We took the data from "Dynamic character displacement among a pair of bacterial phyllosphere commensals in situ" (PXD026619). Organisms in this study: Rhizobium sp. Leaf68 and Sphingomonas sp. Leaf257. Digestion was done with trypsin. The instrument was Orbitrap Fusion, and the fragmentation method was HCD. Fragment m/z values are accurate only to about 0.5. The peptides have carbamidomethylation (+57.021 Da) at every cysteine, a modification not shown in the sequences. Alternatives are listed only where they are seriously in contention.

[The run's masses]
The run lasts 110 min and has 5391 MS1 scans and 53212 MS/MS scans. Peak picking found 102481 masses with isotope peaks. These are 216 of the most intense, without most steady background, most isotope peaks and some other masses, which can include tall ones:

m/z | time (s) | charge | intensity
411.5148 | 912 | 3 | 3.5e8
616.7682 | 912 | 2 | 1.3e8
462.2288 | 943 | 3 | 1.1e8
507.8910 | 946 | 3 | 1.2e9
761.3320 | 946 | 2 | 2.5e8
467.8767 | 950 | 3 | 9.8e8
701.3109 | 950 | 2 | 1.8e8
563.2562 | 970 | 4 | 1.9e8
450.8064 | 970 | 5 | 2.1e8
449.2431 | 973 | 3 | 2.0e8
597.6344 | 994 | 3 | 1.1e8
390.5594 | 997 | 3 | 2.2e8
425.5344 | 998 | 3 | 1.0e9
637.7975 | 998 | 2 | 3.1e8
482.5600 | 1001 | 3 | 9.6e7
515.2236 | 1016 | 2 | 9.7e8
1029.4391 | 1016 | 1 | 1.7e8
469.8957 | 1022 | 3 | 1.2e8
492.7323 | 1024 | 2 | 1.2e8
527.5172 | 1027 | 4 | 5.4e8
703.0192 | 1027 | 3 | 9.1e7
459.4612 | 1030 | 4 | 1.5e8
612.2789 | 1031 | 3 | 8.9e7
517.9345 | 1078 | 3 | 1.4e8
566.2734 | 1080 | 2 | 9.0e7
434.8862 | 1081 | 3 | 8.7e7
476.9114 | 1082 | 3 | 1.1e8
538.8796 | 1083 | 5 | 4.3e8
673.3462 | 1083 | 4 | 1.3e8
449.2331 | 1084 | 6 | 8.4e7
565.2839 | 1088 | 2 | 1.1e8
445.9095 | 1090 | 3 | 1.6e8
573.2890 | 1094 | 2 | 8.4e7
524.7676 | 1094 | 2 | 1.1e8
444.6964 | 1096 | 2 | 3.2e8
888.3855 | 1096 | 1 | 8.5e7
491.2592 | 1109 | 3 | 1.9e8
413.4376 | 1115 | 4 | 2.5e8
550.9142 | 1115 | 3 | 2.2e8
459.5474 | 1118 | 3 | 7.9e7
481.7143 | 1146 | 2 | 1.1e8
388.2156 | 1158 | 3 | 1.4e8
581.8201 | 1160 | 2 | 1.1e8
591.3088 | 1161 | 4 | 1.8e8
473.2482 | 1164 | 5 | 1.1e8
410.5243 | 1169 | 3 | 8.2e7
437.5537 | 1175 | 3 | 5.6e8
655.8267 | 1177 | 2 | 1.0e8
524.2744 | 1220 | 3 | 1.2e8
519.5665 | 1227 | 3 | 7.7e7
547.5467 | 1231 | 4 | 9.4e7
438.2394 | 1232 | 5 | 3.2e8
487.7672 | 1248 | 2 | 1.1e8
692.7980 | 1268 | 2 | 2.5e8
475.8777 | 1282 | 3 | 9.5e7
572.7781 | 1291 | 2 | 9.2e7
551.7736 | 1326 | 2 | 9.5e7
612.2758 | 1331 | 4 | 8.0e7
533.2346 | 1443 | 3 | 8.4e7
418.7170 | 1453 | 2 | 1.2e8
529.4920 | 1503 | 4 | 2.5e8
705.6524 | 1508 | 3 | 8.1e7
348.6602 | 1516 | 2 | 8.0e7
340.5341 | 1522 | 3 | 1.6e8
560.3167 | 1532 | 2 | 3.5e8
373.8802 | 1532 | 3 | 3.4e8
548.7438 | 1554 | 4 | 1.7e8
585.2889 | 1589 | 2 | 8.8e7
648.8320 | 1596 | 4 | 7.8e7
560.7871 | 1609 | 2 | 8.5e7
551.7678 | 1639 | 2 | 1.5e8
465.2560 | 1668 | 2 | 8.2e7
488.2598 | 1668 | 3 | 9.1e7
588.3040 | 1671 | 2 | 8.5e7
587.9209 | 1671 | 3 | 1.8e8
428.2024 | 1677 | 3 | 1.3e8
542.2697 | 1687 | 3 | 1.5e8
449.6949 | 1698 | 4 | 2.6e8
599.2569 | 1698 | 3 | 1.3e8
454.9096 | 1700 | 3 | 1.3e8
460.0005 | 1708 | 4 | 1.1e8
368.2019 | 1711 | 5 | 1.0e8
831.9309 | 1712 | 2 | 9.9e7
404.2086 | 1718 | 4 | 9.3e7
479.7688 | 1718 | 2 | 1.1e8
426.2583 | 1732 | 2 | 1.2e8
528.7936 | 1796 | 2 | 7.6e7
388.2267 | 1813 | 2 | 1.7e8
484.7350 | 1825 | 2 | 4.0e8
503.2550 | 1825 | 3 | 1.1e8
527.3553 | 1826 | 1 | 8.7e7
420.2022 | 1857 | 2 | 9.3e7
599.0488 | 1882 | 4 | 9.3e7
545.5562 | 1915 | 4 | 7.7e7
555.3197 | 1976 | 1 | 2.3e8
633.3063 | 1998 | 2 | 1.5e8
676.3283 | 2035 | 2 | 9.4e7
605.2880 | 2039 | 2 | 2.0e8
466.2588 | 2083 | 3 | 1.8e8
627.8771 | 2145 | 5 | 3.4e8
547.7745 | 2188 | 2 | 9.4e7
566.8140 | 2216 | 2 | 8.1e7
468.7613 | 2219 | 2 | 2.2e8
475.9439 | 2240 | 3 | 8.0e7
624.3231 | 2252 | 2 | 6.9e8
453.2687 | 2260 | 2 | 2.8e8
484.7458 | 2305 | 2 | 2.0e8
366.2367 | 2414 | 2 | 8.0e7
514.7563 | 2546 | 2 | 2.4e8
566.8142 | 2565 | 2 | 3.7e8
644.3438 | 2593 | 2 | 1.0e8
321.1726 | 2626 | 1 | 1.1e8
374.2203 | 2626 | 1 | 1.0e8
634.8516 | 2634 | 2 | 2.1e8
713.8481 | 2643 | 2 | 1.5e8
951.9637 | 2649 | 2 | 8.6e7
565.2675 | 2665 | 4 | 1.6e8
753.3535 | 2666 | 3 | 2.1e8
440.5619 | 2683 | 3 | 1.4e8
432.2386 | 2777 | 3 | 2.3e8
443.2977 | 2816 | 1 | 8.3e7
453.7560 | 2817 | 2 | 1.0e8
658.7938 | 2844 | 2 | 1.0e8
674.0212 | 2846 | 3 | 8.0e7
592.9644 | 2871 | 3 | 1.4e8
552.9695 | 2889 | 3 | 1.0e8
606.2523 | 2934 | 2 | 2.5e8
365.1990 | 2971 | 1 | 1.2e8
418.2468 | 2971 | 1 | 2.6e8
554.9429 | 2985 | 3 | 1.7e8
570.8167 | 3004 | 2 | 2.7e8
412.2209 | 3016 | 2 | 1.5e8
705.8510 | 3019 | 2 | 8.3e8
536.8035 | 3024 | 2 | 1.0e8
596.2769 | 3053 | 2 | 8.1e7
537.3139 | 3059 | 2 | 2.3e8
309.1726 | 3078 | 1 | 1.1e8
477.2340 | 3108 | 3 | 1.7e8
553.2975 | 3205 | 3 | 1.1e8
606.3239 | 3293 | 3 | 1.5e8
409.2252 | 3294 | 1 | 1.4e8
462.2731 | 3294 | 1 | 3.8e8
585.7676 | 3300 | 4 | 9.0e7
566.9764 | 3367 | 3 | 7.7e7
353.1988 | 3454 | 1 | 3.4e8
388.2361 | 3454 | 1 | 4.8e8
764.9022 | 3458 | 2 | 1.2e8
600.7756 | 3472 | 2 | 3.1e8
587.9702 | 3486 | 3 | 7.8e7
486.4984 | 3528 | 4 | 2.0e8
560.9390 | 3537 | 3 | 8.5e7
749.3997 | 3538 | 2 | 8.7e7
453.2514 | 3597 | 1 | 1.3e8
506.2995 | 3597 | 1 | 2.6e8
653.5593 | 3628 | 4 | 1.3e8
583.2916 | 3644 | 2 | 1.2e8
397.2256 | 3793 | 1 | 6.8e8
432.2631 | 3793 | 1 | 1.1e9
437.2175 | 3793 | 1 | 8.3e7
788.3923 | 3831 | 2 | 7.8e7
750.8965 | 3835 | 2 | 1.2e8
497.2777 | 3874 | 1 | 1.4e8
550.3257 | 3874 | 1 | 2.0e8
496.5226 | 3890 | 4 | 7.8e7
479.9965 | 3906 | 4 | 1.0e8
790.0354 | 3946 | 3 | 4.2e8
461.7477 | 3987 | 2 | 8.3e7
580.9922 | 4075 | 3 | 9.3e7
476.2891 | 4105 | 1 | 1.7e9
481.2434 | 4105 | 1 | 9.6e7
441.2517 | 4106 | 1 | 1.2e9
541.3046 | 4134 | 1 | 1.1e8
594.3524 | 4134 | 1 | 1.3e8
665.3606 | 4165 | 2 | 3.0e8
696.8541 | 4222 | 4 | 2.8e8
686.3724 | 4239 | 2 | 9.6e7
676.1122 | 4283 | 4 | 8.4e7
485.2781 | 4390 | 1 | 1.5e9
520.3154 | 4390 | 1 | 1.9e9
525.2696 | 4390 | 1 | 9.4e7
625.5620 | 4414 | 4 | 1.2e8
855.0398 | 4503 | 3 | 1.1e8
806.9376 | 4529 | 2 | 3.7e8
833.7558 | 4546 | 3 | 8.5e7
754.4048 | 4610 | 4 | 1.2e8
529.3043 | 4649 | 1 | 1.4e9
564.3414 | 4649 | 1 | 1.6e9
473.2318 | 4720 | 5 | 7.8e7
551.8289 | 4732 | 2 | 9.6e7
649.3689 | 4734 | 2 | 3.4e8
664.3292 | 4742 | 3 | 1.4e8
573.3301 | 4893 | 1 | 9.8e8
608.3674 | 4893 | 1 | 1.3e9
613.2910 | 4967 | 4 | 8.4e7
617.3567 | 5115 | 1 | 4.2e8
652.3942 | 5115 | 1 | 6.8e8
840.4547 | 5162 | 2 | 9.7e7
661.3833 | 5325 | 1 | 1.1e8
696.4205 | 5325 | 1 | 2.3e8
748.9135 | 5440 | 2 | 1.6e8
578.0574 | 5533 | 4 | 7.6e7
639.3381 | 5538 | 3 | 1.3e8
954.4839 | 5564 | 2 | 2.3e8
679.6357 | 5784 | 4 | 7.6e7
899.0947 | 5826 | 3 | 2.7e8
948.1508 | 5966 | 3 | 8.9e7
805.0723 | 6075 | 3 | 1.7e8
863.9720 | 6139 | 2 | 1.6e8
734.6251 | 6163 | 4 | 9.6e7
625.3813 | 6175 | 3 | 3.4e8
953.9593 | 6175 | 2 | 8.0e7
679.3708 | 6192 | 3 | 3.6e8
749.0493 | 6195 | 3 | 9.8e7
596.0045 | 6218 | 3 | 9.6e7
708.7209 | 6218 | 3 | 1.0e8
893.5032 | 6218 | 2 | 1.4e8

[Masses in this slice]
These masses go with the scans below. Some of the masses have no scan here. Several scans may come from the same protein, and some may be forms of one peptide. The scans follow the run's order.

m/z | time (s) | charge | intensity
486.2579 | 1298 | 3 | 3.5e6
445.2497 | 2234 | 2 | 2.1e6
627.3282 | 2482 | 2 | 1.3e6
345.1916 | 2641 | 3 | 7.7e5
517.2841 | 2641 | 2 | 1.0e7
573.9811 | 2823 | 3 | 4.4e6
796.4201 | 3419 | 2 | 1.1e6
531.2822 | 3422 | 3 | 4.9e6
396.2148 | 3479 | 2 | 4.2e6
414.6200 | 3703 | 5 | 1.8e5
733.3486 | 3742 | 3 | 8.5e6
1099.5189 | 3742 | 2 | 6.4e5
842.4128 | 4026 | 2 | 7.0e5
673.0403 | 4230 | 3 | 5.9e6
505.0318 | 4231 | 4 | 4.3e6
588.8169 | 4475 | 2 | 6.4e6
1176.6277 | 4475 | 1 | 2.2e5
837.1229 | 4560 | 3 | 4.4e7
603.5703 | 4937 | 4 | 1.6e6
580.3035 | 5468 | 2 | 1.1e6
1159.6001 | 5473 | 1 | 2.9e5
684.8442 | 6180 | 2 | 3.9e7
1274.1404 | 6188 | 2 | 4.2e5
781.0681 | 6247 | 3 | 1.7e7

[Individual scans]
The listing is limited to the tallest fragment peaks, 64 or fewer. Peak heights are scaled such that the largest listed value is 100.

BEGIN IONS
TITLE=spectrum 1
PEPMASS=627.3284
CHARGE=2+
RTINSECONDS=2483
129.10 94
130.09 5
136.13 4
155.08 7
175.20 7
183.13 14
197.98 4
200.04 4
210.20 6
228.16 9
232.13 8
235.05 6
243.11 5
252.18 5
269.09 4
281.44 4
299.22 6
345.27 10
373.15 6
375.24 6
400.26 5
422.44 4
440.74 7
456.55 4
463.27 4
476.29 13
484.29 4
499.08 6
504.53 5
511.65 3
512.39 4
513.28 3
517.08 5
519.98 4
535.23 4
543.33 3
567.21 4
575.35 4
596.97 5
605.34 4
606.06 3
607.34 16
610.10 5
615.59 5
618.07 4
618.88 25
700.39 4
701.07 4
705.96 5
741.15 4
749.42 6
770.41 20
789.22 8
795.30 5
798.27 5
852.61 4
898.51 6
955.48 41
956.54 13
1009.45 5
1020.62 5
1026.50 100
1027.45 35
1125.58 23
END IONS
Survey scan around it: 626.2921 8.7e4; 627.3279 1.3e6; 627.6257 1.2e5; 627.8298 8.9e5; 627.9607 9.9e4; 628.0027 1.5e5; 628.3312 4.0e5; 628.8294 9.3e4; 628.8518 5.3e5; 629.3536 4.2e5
Proposed peptide: KVAGQYMMIGR [0.99]
From: Glycoside hydrolase family 130 protein (N4G62_08645, A0ABU5LQ97, Sphingomonas sanguinis)
Identified fragments: [(136.13, "imm Y"), (175.20, "y1"), (210.20, "b2-H2O"), (228.16, "b2"), (232.13, "y2"), (299.22, "b3"), (345.27, "y3"), (476.29, "y4"), (484.29, "b5"), (607.34, "y5"), (770.41, "y6"), (898.51, "y7"), (955.48, "y8"), (956.54, "y8 M+1"), (1009.45, "y9-NH3"), (1026.50, "y9"), (1027.45, "y9 M+1"), (1125.58, "y10")]

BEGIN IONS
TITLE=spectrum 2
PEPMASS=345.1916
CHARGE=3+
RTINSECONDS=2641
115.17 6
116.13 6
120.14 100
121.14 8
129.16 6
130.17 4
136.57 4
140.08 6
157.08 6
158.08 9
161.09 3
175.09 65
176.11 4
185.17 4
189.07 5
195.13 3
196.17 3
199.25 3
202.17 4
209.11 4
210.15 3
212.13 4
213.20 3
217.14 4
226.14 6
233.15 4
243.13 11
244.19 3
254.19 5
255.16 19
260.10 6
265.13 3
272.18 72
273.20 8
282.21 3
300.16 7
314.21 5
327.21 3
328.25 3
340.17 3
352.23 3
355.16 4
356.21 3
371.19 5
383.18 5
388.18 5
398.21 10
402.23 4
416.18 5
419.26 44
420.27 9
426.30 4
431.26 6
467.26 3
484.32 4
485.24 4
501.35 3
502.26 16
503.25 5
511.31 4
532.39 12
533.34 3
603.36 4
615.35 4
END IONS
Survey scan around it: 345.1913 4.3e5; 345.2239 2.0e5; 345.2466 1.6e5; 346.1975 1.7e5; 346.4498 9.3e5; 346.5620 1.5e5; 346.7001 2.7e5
Proposed peptide: NKGMALFPR [0.99]
From: Glycoside hydrolase family 130 protein (N4G62_08645, A0ABU5LQ97, Sphingomonas sanguinis)
Identified fragments: [(120.14, "imm F"), (158.08, "y1-NH3"), (175.09, "y1"), (243.13, "b2"), (255.16, "y2-NH3"), (272.18, "y2"), (282.21, "b3-H2O"), (300.16, "b3"), (419.26, "y3"), (420.27, "y3 M+1"), (431.26, "b4"), (502.26, "b5"), (503.25, "b5 M+1"), (532.39, "y4"), (533.34, "y4 M+1"), (603.36, "y5"), (615.35, "b6")]

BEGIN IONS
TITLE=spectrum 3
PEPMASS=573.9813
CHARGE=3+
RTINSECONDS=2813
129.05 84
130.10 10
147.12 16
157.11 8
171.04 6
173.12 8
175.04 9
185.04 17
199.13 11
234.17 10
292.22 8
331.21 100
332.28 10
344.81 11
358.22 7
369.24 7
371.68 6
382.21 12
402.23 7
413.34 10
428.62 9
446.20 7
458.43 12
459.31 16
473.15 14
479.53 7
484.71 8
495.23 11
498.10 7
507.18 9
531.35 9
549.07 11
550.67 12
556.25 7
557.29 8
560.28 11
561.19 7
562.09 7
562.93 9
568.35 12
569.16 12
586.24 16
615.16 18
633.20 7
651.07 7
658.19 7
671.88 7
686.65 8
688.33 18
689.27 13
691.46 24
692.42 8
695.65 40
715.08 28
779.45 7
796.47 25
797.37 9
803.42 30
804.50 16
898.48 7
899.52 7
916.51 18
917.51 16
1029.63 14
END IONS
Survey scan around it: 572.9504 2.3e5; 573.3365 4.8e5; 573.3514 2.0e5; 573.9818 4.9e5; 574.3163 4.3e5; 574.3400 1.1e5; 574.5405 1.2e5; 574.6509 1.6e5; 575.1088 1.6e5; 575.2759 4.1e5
Proposed peptide: KYSIGAALLDKNDPSK [0.99]
From: Glycoside hydrolase family 130 protein (N4G62_08645, A0ABU5LQ97, Sphingomonas sanguinis)
Identified fragments: [(129.05, "y1-H2O"), (147.12, "y1"), (234.17, "y2"), (292.22, "b2"), (331.21, "y3"), (344.81, "y6²⁺"), (402.23, "y7²⁺"), (446.20, "y4"), (531.35, "b5-H2O or y15³⁺"), (560.28, "y5"), (568.35, "precursor-H2O³⁺"), (586.24, "y11²⁺"), (615.16, "y12²⁺"), (688.33, "y6"), (691.46, "b7"), (692.42, "b7 M+1"), (695.65, "b13²⁺"), (715.08, "y14²⁺"), (796.47, "y15²⁺"), (803.42, "y7"), (898.48, "y8-H2O"), (916.51, "y8"), (1029.63, "y9")]

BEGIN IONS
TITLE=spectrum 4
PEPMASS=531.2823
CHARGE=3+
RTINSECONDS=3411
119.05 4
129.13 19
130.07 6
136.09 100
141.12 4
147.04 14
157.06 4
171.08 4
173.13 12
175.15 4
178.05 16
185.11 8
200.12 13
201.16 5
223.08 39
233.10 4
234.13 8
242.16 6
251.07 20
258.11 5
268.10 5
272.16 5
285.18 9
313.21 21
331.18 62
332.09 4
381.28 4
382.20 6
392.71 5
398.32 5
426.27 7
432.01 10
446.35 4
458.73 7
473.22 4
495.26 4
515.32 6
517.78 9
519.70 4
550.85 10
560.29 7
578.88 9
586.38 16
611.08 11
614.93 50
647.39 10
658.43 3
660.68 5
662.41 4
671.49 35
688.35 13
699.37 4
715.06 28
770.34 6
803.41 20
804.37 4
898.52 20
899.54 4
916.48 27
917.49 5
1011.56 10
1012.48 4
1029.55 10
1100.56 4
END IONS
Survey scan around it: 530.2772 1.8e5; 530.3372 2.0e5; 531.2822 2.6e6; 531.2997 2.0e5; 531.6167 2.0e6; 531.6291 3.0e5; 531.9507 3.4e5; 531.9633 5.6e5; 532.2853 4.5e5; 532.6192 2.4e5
Against scan 3, this peptide measures about 128.10 Da lighter. Recurring here: scan 3's y5, y6, y7, y8, y9, y11²⁺, y12²⁺ and y14²⁺.
Proposed peptide: YSIGAALLDKNDPSK [0.99]
From: Glycoside hydrolase family 130 protein (N4G62_08645, A0ABU5LQ97, Sphingomonas sanguinis)
Identified fragments: [(129.13, "y1-H2O"), (136.09, "imm Y"), (147.04, "y1"), (223.08, "a2"), (233.10, "b2-H2O"), (234.13, "y2"), (251.07, "b2"), (313.21, "y3-H2O"), (331.18, "y3"), (446.35, "y4"), (458.73, "y8²⁺"), (515.32, "y9²⁺"), (550.85, "y10²⁺"), (560.29, "y5"), (586.38, "y11²⁺"), (614.93, "y12²⁺"), (658.43, "b7-H2O"), (662.41, "y13-H2O²⁺"), (671.49, "y13²⁺"), (688.35, "y6"), (715.06, "y14²⁺"), (803.41, "y7"), (804.37, "y7 M+1"), (916.48, "y8"), (917.49, "y8 M+1"), (1011.56, "y9-H2O"), (1029.55, "y9"), (1100.56, "y10")]

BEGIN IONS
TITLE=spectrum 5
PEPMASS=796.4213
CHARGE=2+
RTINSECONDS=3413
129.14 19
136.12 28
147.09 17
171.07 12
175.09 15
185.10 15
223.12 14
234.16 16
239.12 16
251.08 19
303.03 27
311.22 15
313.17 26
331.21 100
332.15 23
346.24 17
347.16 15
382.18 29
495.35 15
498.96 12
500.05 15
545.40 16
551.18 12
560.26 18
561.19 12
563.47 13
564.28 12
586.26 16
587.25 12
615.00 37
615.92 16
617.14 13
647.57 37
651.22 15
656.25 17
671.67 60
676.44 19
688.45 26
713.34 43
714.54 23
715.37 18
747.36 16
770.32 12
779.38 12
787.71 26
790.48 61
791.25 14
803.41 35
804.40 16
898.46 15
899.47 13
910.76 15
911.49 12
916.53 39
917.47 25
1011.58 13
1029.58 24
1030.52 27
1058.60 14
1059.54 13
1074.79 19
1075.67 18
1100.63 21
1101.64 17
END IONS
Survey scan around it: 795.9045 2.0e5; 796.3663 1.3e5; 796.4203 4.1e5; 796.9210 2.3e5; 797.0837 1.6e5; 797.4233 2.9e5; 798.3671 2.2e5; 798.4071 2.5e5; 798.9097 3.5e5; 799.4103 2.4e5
The same neutral mass as scan 4, at another charge and at about the same time. Shared peaks include scan 4's y5, y6, y7, y8, y9, y10, y12²⁺ and y13²⁺.
Proposed peptide: YSIGAALLDKNDPSK [0.99]
From: Glycoside hydrolase family 130 protein (N4G62_08645, A0ABU5LQ97, Sphingomonas sanguinis)
Identified fragments: [(129.14, "y1-H2O"), (147.09, "y1"), (223.12, "a2"), (234.16, "y2"), (251.08, "b2"), (313.17, "y3-H2O"), (331.21, "y3"), (346.24, "b3-H2O"), (560.26, "y5"), (615.00, "y12²⁺"), (671.67, "y13²⁺"), (676.44, "b7"), (688.45, "y6"), (787.71, "precursor-H2O²⁺"), (803.41, "y7"), (804.40, "y7 M+1"), (898.46, "y8-H2O"), (916.53, "y8"), (917.47, "y8 M+1"), (1011.58, "y9-H2O"), (1029.58, "y9"), (1100.63, "y10"), (1101.64, "y10 M+1")]

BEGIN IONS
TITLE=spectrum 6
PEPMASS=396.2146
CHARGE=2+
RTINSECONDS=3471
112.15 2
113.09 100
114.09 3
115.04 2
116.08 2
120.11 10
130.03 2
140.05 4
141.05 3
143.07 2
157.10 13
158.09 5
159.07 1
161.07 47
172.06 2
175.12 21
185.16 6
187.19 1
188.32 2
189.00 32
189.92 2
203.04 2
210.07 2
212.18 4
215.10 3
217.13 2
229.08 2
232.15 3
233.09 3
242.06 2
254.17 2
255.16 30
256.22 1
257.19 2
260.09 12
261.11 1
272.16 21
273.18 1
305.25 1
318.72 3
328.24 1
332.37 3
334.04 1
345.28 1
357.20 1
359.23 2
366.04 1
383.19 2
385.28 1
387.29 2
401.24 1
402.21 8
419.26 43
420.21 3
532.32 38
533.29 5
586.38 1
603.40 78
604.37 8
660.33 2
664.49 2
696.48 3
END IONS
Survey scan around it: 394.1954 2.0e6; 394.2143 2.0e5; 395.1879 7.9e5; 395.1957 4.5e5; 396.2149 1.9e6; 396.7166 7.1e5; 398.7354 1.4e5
Compared with scan 2, the neutral mass is about 242.14 Da lighter. Recurring here: scan 2's y1, y2, y3, y4 and y5. Shifted by that mass: scan 2's b4 to 189.00 (b2 here), b5 to 260.09 (b3 here).
Proposed peptide: GMALFPR [0.99]
From: Glycoside hydrolase family 130 protein (N4G62_08645, A0ABU5LQ97, Sphingomonas sanguinis)
Identified fragments: [(120.11, "imm F"), (157.10, "y1-H2O"), (161.07, "a2"), (175.12, "y1"), (189.00, "b2"), (232.15, "a3"), (242.06, "b3-H2O"), (255.16, "y2-NH3"), (260.09, "b3"), (272.16, "y2"), (402.21, "y3-NH3"), (419.26, "y3"), (420.21, "y3 M+1"), (532.32, "y4"), (533.29, "y4 M+1"), (603.40, "y5"), (604.37, "y5 M+1")]

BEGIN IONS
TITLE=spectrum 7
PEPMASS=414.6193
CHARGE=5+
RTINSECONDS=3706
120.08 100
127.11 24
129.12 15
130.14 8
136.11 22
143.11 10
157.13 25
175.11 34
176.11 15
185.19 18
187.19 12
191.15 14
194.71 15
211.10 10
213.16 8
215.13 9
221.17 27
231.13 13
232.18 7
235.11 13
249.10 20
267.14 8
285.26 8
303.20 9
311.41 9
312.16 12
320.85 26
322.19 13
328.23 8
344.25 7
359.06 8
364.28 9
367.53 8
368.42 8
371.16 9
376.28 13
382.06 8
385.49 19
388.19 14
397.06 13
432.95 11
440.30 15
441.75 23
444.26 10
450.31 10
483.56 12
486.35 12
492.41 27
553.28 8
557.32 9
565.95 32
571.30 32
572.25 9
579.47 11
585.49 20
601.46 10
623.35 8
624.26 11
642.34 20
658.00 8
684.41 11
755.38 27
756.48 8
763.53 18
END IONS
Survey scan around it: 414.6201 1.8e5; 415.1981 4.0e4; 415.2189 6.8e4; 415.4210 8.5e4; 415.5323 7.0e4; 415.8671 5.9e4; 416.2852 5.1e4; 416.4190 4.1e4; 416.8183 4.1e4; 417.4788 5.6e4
Proposed peptide: LAMARPDIAFTLEHDGRR [0.98]
From: DNA mismatch repair protein MutL (mutL, A0A7Y7UQE1, Sphingomonas sanguinis)
Identified fragments: [(120.08, "imm F"), (157.13, "a2 or y1-H2O"), (175.11, "y1"), (185.19, "b2"), (320.85, "b6²⁺ or y5²⁺"), (388.19, "y3"), (565.95, "y9²⁺"), (585.49, "b11-H2O²⁺ or y15³⁺"), (601.46, "y10²⁺"), (658.00, "y11²⁺"), (755.38, "b7"), (756.48, "b7 M+1")]

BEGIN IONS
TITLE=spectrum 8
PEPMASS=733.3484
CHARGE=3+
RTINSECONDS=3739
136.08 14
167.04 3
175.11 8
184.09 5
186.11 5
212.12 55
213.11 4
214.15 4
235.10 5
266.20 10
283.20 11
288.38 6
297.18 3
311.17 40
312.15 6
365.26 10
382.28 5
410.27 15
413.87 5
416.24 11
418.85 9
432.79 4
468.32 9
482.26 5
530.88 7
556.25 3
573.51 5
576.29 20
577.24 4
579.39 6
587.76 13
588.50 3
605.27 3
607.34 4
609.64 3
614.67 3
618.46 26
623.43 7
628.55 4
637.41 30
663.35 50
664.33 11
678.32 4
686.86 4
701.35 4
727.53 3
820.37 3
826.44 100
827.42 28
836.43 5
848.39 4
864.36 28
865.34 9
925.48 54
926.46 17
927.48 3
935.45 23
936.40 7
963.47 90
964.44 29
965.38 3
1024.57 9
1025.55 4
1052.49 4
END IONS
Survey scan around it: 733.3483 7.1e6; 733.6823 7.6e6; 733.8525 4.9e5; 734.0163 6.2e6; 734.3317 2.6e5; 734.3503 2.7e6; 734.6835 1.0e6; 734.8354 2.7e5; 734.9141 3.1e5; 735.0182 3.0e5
Proposed peptide: DQDREGYVPNVVYSCGAIR [0.99]
From: Glycoside hydrolase family 130 protein (N4G62_08645, A0ABU5LQ97, Sphingomonas sanguinis)
Identified fragments: [(136.08, "imm Y"), (175.11, "y1"), (416.24, "y4"), (432.79, "b7²⁺"), (482.26, "b8²⁺"), (530.88, "b9²⁺"), (576.29, "y5"), (577.24, "y5 M+1"), (587.76, "b10²⁺"), (618.46, "y11²⁺"), (637.41, "b11²⁺"), (663.35, "y6"), (664.33, "y6 M+1"), (686.86, "b12²⁺"), (701.35, "b6"), (826.44, "y7"), (827.42, "y7 M+1"), (864.36, "b7"), (865.34, "b7 M+1"), (925.48, "y8"), (926.46, "y8 M+1"), (935.45, "a8"), (963.47, "b8"), (964.44, "b8 M+1"), (1024.57, "y9"), (1025.55, "y9 M+1")]

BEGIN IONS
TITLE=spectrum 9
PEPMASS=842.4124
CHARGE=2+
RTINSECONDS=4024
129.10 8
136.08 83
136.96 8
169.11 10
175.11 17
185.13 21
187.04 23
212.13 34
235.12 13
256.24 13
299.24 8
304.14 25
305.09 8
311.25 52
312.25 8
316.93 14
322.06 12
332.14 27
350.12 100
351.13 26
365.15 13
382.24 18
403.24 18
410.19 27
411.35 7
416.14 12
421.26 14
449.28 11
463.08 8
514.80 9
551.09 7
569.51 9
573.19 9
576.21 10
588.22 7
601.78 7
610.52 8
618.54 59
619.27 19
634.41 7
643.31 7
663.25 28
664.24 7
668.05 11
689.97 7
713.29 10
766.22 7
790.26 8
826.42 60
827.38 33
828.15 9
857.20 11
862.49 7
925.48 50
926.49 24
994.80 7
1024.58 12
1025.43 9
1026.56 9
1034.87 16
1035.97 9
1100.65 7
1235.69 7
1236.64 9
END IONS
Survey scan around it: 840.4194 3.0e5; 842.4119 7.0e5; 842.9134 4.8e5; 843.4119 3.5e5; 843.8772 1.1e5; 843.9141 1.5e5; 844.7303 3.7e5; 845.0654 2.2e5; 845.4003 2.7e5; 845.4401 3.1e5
Relative to scan 8, this peptide measures about 514.21 Da lighter. Recurring here: that scan's y1, y4, y5, y6, y7, y8, y9 and y11²⁺. Moved by the same mass: scan 8's b6 to 187.04 (b2 here), b7 to 350.12 (b3 here), b8 to 449.28 (b4 here).
Proposed peptide: EGYVPNVVYSCGAIR [0.99]
From: Glycoside hydrolase family 130 protein (N4G62_08645, A0ABU5LQ97, Sphingomonas sanguinis)
Identified fragments: [(136.08, "imm Y"), (169.11, "b2-H2O"), (175.11, "y1"), (187.04, "b2"), (322.06, "a3"), (332.14, "b3-H2O"), (350.12, "b3"), (351.13, "b3 M+1"), (416.14, "y4"), (421.26, "a4"), (449.28, "b4"), (576.21, "y5"), (618.54, "y11²⁺"), (643.31, "b6-NH3"), (663.25, "y6"), (664.24, "y6 M+1"), (668.05, "y12²⁺"), (826.42, "y7"), (827.38, "y7 M+1"), (925.48, "y8"), (926.49, "y8 M+1"), (1024.58, "y9"), (1025.43, "y9 M+1"), (1235.69, "y11")]

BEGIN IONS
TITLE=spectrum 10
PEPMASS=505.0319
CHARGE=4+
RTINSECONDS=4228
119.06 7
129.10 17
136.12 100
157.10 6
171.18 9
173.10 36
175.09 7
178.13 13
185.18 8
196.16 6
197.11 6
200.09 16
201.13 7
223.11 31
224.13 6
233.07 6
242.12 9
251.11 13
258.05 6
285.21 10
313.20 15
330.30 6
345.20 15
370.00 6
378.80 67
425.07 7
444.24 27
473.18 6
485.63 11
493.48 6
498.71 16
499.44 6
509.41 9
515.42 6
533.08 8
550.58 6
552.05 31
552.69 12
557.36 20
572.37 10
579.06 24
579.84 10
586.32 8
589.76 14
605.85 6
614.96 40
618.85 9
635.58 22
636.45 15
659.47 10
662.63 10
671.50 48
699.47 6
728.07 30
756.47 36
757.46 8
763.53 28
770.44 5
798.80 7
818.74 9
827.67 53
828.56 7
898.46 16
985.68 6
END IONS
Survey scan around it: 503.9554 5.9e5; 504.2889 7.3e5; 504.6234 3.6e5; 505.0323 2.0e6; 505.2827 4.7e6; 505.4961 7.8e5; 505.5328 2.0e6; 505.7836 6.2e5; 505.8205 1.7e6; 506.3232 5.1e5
Against scan 5, the neutral mass is about 425.27 Da heavier. Shared peaks include that scan's b2. Shifted by that mass, divided by the ion's charge: scan 5's y1 to 572.37 (y5 here), y2 to 659.47 (y6 here), y3 to 756.47 (y7 here), y5 to 985.68 (y9 here), y12²⁺ to 827.67 (y16²⁺ here).
Proposed peptide: YSIGAALLDKNDPSKVLGR [0.99]
From: Glycoside hydrolase family 130 protein (N4G62_08645, A0ABU5LQ97, Sphingomonas sanguinis)
Identified fragments: [(136.12, "imm Y"), (157.10, "y1-H2O"), (173.10, "y3²⁺"), (175.09, "y1"), (223.11, "a2"), (233.07, "b2-H2O"), (251.11, "b2"), (330.30, "y6²⁺"), (345.20, "y3"), (378.80, "y7²⁺"), (444.24, "y4"), (485.63, "y13³⁺"), (493.48, "y9²⁺"), (509.41, "y14³⁺"), (533.08, "y15³⁺"), (552.05, "y16³⁺"), (557.36, "y10²⁺"), (572.37, "y5"), (589.76, "y17³⁺"), (605.85, "y11-H2O²⁺"), (614.96, "y11²⁺"), (618.85, "y18³⁺"), (659.47, "y6"), (671.50, "y12²⁺"), (728.07, "y13²⁺"), (756.47, "y7"), (757.46, "y7 M+1"), (763.53, "y14²⁺"), (798.80, "y15²⁺"), (827.67, "y16²⁺"), (985.68, "y9")]

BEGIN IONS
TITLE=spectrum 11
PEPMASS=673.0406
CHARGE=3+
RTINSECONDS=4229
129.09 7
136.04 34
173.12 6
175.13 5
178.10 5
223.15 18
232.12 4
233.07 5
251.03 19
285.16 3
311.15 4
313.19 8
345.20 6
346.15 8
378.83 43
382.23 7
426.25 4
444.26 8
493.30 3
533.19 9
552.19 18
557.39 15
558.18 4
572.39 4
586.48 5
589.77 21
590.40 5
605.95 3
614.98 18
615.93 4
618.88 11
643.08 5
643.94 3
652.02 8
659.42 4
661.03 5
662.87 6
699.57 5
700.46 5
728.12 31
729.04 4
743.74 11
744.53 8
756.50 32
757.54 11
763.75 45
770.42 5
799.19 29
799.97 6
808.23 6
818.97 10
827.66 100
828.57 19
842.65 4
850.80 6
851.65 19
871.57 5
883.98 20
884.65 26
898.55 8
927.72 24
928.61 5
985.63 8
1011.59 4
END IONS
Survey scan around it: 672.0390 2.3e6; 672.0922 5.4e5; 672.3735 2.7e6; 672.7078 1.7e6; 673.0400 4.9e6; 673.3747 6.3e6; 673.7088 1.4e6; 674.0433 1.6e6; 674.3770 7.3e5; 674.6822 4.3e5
Same neutral mass as scan 10, at another charge and at about the same time. The peaks in common include scan 10's y13²⁺, y14²⁺, y15²⁺, y15³⁺, y16²⁺, y16³⁺, y17³⁺ and y18³⁺.
Proposed peptide: YSIGAALLDKNDPSKVLGR [0.99]
From: Glycoside hydrolase family 130 protein (N4G62_08645, A0ABU5LQ97, Sphingomonas sanguinis)
Identified fragments: [(136.04, "imm Y"), (175.13, "y1"), (223.15, "a2"), (232.12, "y2"), (233.07, "b2-H2O"), (251.03, "b2"), (345.20, "y3"), (346.15, "b3-H2O"), (378.83, "y7²⁺"), (493.30, "y9²⁺"), (533.19, "y15³⁺"), (552.19, "y16³⁺"), (557.39, "y10²⁺"), (572.39, "y5"), (589.77, "y17³⁺"), (614.98, "y11²⁺"), (618.88, "y18³⁺"), (659.42, "y6"), (728.12, "y13²⁺"), (756.50, "y7"), (757.54, "y7 M+1"), (763.75, "y14²⁺"), (799.19, "y15²⁺"), (827.66, "y16²⁺"), (871.57, "y8"), (883.98, "y17²⁺"), (927.72, "y18²⁺"), (985.63, "y9")]

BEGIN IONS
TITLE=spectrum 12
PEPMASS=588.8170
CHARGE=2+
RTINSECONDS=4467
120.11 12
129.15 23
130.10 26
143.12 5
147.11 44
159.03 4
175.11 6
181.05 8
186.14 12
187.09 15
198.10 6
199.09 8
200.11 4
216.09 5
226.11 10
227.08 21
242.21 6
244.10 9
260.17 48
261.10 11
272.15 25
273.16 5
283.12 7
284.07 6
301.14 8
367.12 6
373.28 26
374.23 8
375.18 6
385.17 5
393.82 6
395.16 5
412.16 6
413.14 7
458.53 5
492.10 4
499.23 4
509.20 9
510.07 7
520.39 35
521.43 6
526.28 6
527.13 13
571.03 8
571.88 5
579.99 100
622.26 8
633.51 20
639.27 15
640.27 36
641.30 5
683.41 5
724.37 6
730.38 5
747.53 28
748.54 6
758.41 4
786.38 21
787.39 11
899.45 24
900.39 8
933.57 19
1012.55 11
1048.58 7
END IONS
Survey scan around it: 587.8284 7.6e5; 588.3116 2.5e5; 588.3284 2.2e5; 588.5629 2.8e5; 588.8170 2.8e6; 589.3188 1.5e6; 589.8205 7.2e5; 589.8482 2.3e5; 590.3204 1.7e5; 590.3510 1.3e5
Proposed peptide: QDGENLFLLK [0.99]
From: Glycoside hydrolase family 130 protein (N4G62_08645, A0ABU5LQ97, Sphingomonas sanguinis)
Identified fragments: [(120.11, "imm F"), (129.15, "y1-H2O"), (130.10, "y1-NH3"), (147.11, "y1"), (216.09, "a2"), (226.11, "b2-H2O"), (227.08, "b2-NH3"), (242.21, "y2-H2O"), (244.10, "b2"), (260.17, "y2"), (283.12, "b3-H2O"), (301.14, "b3"), (373.28, "y3"), (374.23, "y3 M+1"), (412.16, "b4-H2O"), (413.14, "b4-NH3"), (520.39, "y4"), (521.43, "y4 M+1"), (526.28, "b5-H2O"), (527.13, "b5-NH3"), (579.99, "precursor-H2O²⁺"), (633.51, "y5"), (639.27, "b6-H2O"), (640.27, "b6-NH3"), (641.30, "b6-NH3 M+1"), (730.38, "y6-NH3"), (747.53, "y6"), (748.54, "y6 M+1"), (786.38, "b7-H2O"), (899.45, "b8-H2O"), (933.57, "y8"), (1012.55, "b9-H2O"), (1048.58, "y9")]

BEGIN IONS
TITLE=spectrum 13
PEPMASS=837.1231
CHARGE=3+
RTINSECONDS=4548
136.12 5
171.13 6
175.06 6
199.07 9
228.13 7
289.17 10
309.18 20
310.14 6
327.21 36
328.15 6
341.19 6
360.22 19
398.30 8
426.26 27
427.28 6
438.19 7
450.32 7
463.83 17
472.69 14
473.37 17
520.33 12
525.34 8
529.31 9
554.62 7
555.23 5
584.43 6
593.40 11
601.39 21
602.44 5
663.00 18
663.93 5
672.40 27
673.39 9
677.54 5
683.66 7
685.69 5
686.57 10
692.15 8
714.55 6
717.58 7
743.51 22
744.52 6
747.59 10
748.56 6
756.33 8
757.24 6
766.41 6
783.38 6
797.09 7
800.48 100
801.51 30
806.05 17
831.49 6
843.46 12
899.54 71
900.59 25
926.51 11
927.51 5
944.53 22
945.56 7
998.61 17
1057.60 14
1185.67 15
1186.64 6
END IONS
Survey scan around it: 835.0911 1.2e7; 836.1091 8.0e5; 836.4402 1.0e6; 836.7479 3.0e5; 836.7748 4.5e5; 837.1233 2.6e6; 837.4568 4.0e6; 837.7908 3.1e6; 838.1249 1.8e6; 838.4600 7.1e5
Proposed peptide: none found

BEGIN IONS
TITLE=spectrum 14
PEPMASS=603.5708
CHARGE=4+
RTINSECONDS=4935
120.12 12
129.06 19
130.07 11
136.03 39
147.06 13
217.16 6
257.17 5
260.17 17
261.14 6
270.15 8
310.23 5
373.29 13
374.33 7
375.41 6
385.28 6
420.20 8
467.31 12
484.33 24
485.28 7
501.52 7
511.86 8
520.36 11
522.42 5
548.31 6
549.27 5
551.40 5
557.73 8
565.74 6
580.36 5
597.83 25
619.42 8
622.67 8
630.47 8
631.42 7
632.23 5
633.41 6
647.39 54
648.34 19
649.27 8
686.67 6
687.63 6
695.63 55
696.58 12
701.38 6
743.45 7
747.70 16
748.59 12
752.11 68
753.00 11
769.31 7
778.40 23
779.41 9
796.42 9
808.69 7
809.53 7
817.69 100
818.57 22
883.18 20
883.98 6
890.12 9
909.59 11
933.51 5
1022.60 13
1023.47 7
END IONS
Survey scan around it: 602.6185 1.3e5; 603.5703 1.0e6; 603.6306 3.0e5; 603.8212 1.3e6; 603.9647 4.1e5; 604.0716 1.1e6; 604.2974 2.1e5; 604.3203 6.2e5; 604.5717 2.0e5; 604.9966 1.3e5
Against scan 12, the neutral mass is about 1234.63 Da heavier. The peaks in common include that scan's y1, y2, y3, y4, y5 and y8.
Proposed peptide: KVAGQYMMIGRQDGENLFLLK [0.99]
From: Glycoside hydrolase family 130 protein (N4G62_08645, A0ABU5LQ97, Sphingomonas sanguinis)
Identified fragments: [(120.12, "imm F"), (129.06, "y1-H2O"), (136.03, "imm Y"), (147.06, "y1"), (260.17, "y2"), (373.29, "y3"), (467.31, "b5-NH3 or y8²⁺"), (484.33, "b5"), (485.28, "b5 M+1"), (511.86, "b9²⁺"), (520.36, "y4"), (619.42, "a6"), (633.41, "y5"), (647.39, "b6"), (648.34, "b6 M+1"), (695.63, "y12²⁺"), (752.11, "y13²⁺"), (778.40, "b7"), (779.41, "b7 M+1"), (817.69, "y14²⁺"), (883.18, "y15²⁺"), (890.12, "b16²⁺"), (909.59, "b8"), (933.51, "y8"), (1022.60, "b9"), (1023.47, "b9 M+1")]

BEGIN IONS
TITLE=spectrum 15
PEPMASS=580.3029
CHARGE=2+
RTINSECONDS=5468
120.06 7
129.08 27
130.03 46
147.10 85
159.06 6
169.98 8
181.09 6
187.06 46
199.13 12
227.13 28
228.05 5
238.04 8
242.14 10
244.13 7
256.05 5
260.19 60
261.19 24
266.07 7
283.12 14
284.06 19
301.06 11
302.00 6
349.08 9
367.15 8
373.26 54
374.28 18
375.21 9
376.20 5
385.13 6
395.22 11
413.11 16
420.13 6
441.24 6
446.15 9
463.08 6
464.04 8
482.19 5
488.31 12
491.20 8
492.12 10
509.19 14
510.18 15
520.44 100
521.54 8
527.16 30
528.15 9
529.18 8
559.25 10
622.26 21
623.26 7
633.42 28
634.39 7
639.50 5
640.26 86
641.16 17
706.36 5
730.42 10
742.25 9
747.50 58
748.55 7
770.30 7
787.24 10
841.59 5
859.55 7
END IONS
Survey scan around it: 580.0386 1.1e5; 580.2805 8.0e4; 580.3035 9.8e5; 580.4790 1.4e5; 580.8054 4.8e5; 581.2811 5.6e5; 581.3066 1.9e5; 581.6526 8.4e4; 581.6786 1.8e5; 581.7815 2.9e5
Against scan 12, this peptide measures about 17.03 Da lighter. The peaks in common include that scan's y1, y2, y3, y4, y5 and y6. Shifted by that mass: scan 12's b2 to 227.13, b3 to 284.06.
Proposed peptide: [Gln->pyro-Glu]-QDGENLFLLK [0.99]
From: Glycoside hydrolase family 130 protein (N4G62_08645, A0ABU5LQ97, Sphingomonas sanguinis)
Identified fragments: [(120.06, "imm F"), (129.08, "y1-H2O"), (130.03, "y1-NH3"), (147.10, "y1"), (199.13, "a2"), (227.13, "b2"), (242.14, "y2-H2O"), (256.05, "a3"), (260.19, "y2"), (266.07, "b3-H2O"), (284.06, "b3"), (373.26, "y3"), (374.28, "y3 M+1"), (385.13, "a4"), (413.11, "b4"), (509.19, "b5-H2O"), (510.18, "b5-NH3"), (520.44, "y4"), (521.54, "y4 M+1"), (527.16, "b5"), (528.15, "b5 M+1"), (622.26, "b6-H2O"), (633.42, "y5"), (634.39, "y5 M+1"), (640.26, "b6"), (641.16, "b6 M+1"), (730.42, "y6-NH3"), (747.50, "y6"), (748.55, "y6 M+1"), (770.30, "b7-NH3"), (787.24, "b7"), (859.55, "y7-NH3")]

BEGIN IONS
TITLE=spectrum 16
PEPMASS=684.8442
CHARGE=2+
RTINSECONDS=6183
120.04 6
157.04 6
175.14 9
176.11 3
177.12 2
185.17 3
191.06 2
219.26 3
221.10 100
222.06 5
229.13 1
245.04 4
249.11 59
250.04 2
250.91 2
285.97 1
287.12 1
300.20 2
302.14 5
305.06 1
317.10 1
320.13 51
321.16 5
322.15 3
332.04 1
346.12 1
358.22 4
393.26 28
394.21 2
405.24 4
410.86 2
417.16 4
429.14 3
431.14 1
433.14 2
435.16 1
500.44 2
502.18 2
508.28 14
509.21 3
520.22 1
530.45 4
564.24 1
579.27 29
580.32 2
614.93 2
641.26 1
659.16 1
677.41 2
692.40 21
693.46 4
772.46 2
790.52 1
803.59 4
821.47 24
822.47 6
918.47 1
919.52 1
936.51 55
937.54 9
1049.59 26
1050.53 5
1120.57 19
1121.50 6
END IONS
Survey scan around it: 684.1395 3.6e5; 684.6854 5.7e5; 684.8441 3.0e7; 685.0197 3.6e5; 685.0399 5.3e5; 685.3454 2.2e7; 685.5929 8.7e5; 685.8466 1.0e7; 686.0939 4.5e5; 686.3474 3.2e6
Proposed peptide: TM[Oxidation]AIPSFTVETR [0.75]
From: ABC transporter permease (A4A59_02270, A0A154IKB0, Rhizobium leguminosarum), if the peptide is right
Identified fragments: [(120.04, "imm F"), (157.04, "y1-H2O"), (175.14, "y1"), (221.10, "a2"), (249.11, "b2"), (302.14, "b3-H2O"), (320.13, "b3"), (433.14, "b4"), (530.45, "b5"), (821.47, "y7-H2O"), (936.51, "y8"), (937.54, "y8 M+1"), (1049.59, "y9"), (1050.53, "y9 M+1"), (1120.57, "y10"), (1121.50, "y10 M+1")]

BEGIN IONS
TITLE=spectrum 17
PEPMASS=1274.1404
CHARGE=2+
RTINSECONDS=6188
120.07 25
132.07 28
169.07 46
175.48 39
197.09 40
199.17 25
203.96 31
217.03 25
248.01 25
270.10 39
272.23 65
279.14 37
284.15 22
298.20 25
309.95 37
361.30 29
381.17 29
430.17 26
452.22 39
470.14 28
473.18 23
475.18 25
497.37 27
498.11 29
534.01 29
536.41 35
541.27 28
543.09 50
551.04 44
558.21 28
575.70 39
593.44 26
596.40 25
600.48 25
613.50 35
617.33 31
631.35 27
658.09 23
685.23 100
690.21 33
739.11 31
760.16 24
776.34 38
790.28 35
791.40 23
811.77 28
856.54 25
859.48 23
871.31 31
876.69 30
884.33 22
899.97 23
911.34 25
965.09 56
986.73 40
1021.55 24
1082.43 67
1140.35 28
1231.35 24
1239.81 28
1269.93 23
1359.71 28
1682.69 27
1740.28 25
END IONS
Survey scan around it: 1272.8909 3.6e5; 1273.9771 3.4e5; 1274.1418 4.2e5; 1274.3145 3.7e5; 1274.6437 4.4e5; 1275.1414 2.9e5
Proposed peptide: not identified

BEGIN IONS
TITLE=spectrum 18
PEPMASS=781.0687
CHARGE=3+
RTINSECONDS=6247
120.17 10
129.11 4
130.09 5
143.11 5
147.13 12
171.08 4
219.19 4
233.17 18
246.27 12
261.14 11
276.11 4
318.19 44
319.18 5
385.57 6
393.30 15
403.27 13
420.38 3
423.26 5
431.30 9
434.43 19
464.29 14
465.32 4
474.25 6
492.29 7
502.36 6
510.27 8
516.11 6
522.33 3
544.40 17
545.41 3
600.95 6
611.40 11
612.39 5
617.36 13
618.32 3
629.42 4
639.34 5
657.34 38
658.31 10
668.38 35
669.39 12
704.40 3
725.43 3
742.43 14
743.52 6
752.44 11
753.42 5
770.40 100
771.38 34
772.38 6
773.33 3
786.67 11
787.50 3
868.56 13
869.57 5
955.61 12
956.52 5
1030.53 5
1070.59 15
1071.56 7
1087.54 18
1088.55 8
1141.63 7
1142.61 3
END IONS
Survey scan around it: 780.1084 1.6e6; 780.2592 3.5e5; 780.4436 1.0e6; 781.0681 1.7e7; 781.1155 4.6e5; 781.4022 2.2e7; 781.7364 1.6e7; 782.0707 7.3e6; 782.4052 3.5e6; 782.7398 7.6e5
Proposed peptide: HGDSLFLPYGIADSSIGFAFVK [0.99]
From: Glycoside hydrolase family 130 protein (N4G62_08645, A0ABU5LQ97, Sphingomonas sanguinis)
Identified fragments: [(120.17, "imm F"), (129.11, "y1-H2O"), (130.09, "y1-NH3"), (147.13, "y1"), (246.27, "y2"), (393.30, "y3"), (434.43, "b8²⁺"), (464.29, "y4"), (465.32, "y4 M+1"), (492.29, "b5-H2O"), (510.27, "b5"), (544.40, "b10²⁺"), (600.95, "b11²⁺"), (611.40, "y5"), (612.39, "y5 M+1"), (639.34, "b6-H2O"), (657.34, "b6"), (658.31, "b6 M+1"), (668.38, "y6"), (669.39, "y6 M+1"), (742.43, "a7"), (752.44, "b7-H2O"), (753.42, "b7-H2O M+1"), (770.40, "b7"), (771.38, "b7 M+1"), (786.67, "y15²⁺"), (868.56, "y8"), (869.57, "y8 M+1"), (955.61, "y9"), (956.52, "y9 M+1"), (1030.53, "b9"), (1070.59, "y10"), (1071.56, "y10 M+1"), (1087.54, "b10"), (1088.55, "b10 M+1"), (1141.63, "y11"), (1142.61, "y11 M+1")]

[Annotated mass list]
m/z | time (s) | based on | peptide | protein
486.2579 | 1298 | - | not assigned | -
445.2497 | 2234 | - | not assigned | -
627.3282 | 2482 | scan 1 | KVAGQYMMIGR | Glycoside hydrolase family 130 protein (A0ABU5LQ97)
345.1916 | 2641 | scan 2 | NKGMALFPR | Glycoside hydrolase family 130 protein (A0ABU5LQ97)
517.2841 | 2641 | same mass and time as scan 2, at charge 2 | NKGMALFPR | Glycoside hydrolase family 130 protein (A0ABU5LQ97)
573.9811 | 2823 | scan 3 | KYSIGAALLDKNDPSK | Glycoside hydrolase family 130 protein (A0ABU5LQ97)
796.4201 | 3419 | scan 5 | YSIGAALLDKNDPSK | Glycoside hydrolase family 130 protein (A0ABU5LQ97)
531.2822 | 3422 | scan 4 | YSIGAALLDKNDPSK | Glycoside hydrolase family 130 protein (A0ABU5LQ97)
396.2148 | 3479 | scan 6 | GMALFPR | Glycoside hydrolase family 130 protein (A0ABU5LQ97)
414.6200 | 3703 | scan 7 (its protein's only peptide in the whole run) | LAMARPDIAFTLEHDGRR | mutL (rests on one peptide)
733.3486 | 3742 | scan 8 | DQDREGYVPNVVYSCGAIR | Glycoside hydrolase family 130 protein (A0ABU5LQ97)
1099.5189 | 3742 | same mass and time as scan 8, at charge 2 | DQDREGYVPNVVYSCGAIR | Glycoside hydrolase family 130 protein (A0ABU5LQ97)
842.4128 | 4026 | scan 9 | EGYVPNVVYSCGAIR | Glycoside hydrolase family 130 protein (A0ABU5LQ97)
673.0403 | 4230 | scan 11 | YSIGAALLDKNDPSKVLGR | Glycoside hydrolase family 130 protein (A0ABU5LQ97)
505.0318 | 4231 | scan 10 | YSIGAALLDKNDPSKVLGR | Glycoside hydrolase family 130 protein (A0ABU5LQ97)
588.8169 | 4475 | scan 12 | QDGENLFLLK | Glycoside hydrolase family 130 protein (A0ABU5LQ97)
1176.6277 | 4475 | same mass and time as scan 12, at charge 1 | QDGENLFLLK | Glycoside hydrolase family 130 protein (A0ABU5LQ97)
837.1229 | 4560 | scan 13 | not assigned | -
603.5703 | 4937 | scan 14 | KVAGQYMMIGRQDGENLFLLK | Glycoside hydrolase family 130 protein (A0ABU5LQ97)
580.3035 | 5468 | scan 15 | [Gln->pyro-Glu]-QDGENLFLLK | Glycoside hydrolase family 130 protein (A0ABU5LQ97)
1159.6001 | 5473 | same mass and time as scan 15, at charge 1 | [Gln->pyro-Glu]-QDGENLFLLK | Glycoside hydrolase family 130 protein (A0ABU5LQ97)
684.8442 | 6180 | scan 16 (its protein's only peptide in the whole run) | TM[Oxidation]AIPSFTVETR (uncertain) | ABC transporter permease (A0A154IKB0), if the peptide is right (rests on one peptide)
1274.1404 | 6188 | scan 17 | not assigned | -
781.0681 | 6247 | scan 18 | HGDSLFLPYGIADSSIGFAFVK | Glycoside hydrolase family 130 protein (A0ABU5LQ97)

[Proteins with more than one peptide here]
- Scans 1, 2, 3, 4, 5, 6, 8, 9, 10, 11, 12, 14, 15 and 18: 11 peptides of Glycoside hydrolase family 130 protein (N4G62_08645, A0ABU5LQ97, Sphingomonas sanguinis). These scans cover residues 271-300, 350-369 and 379-419 of its 427 residues.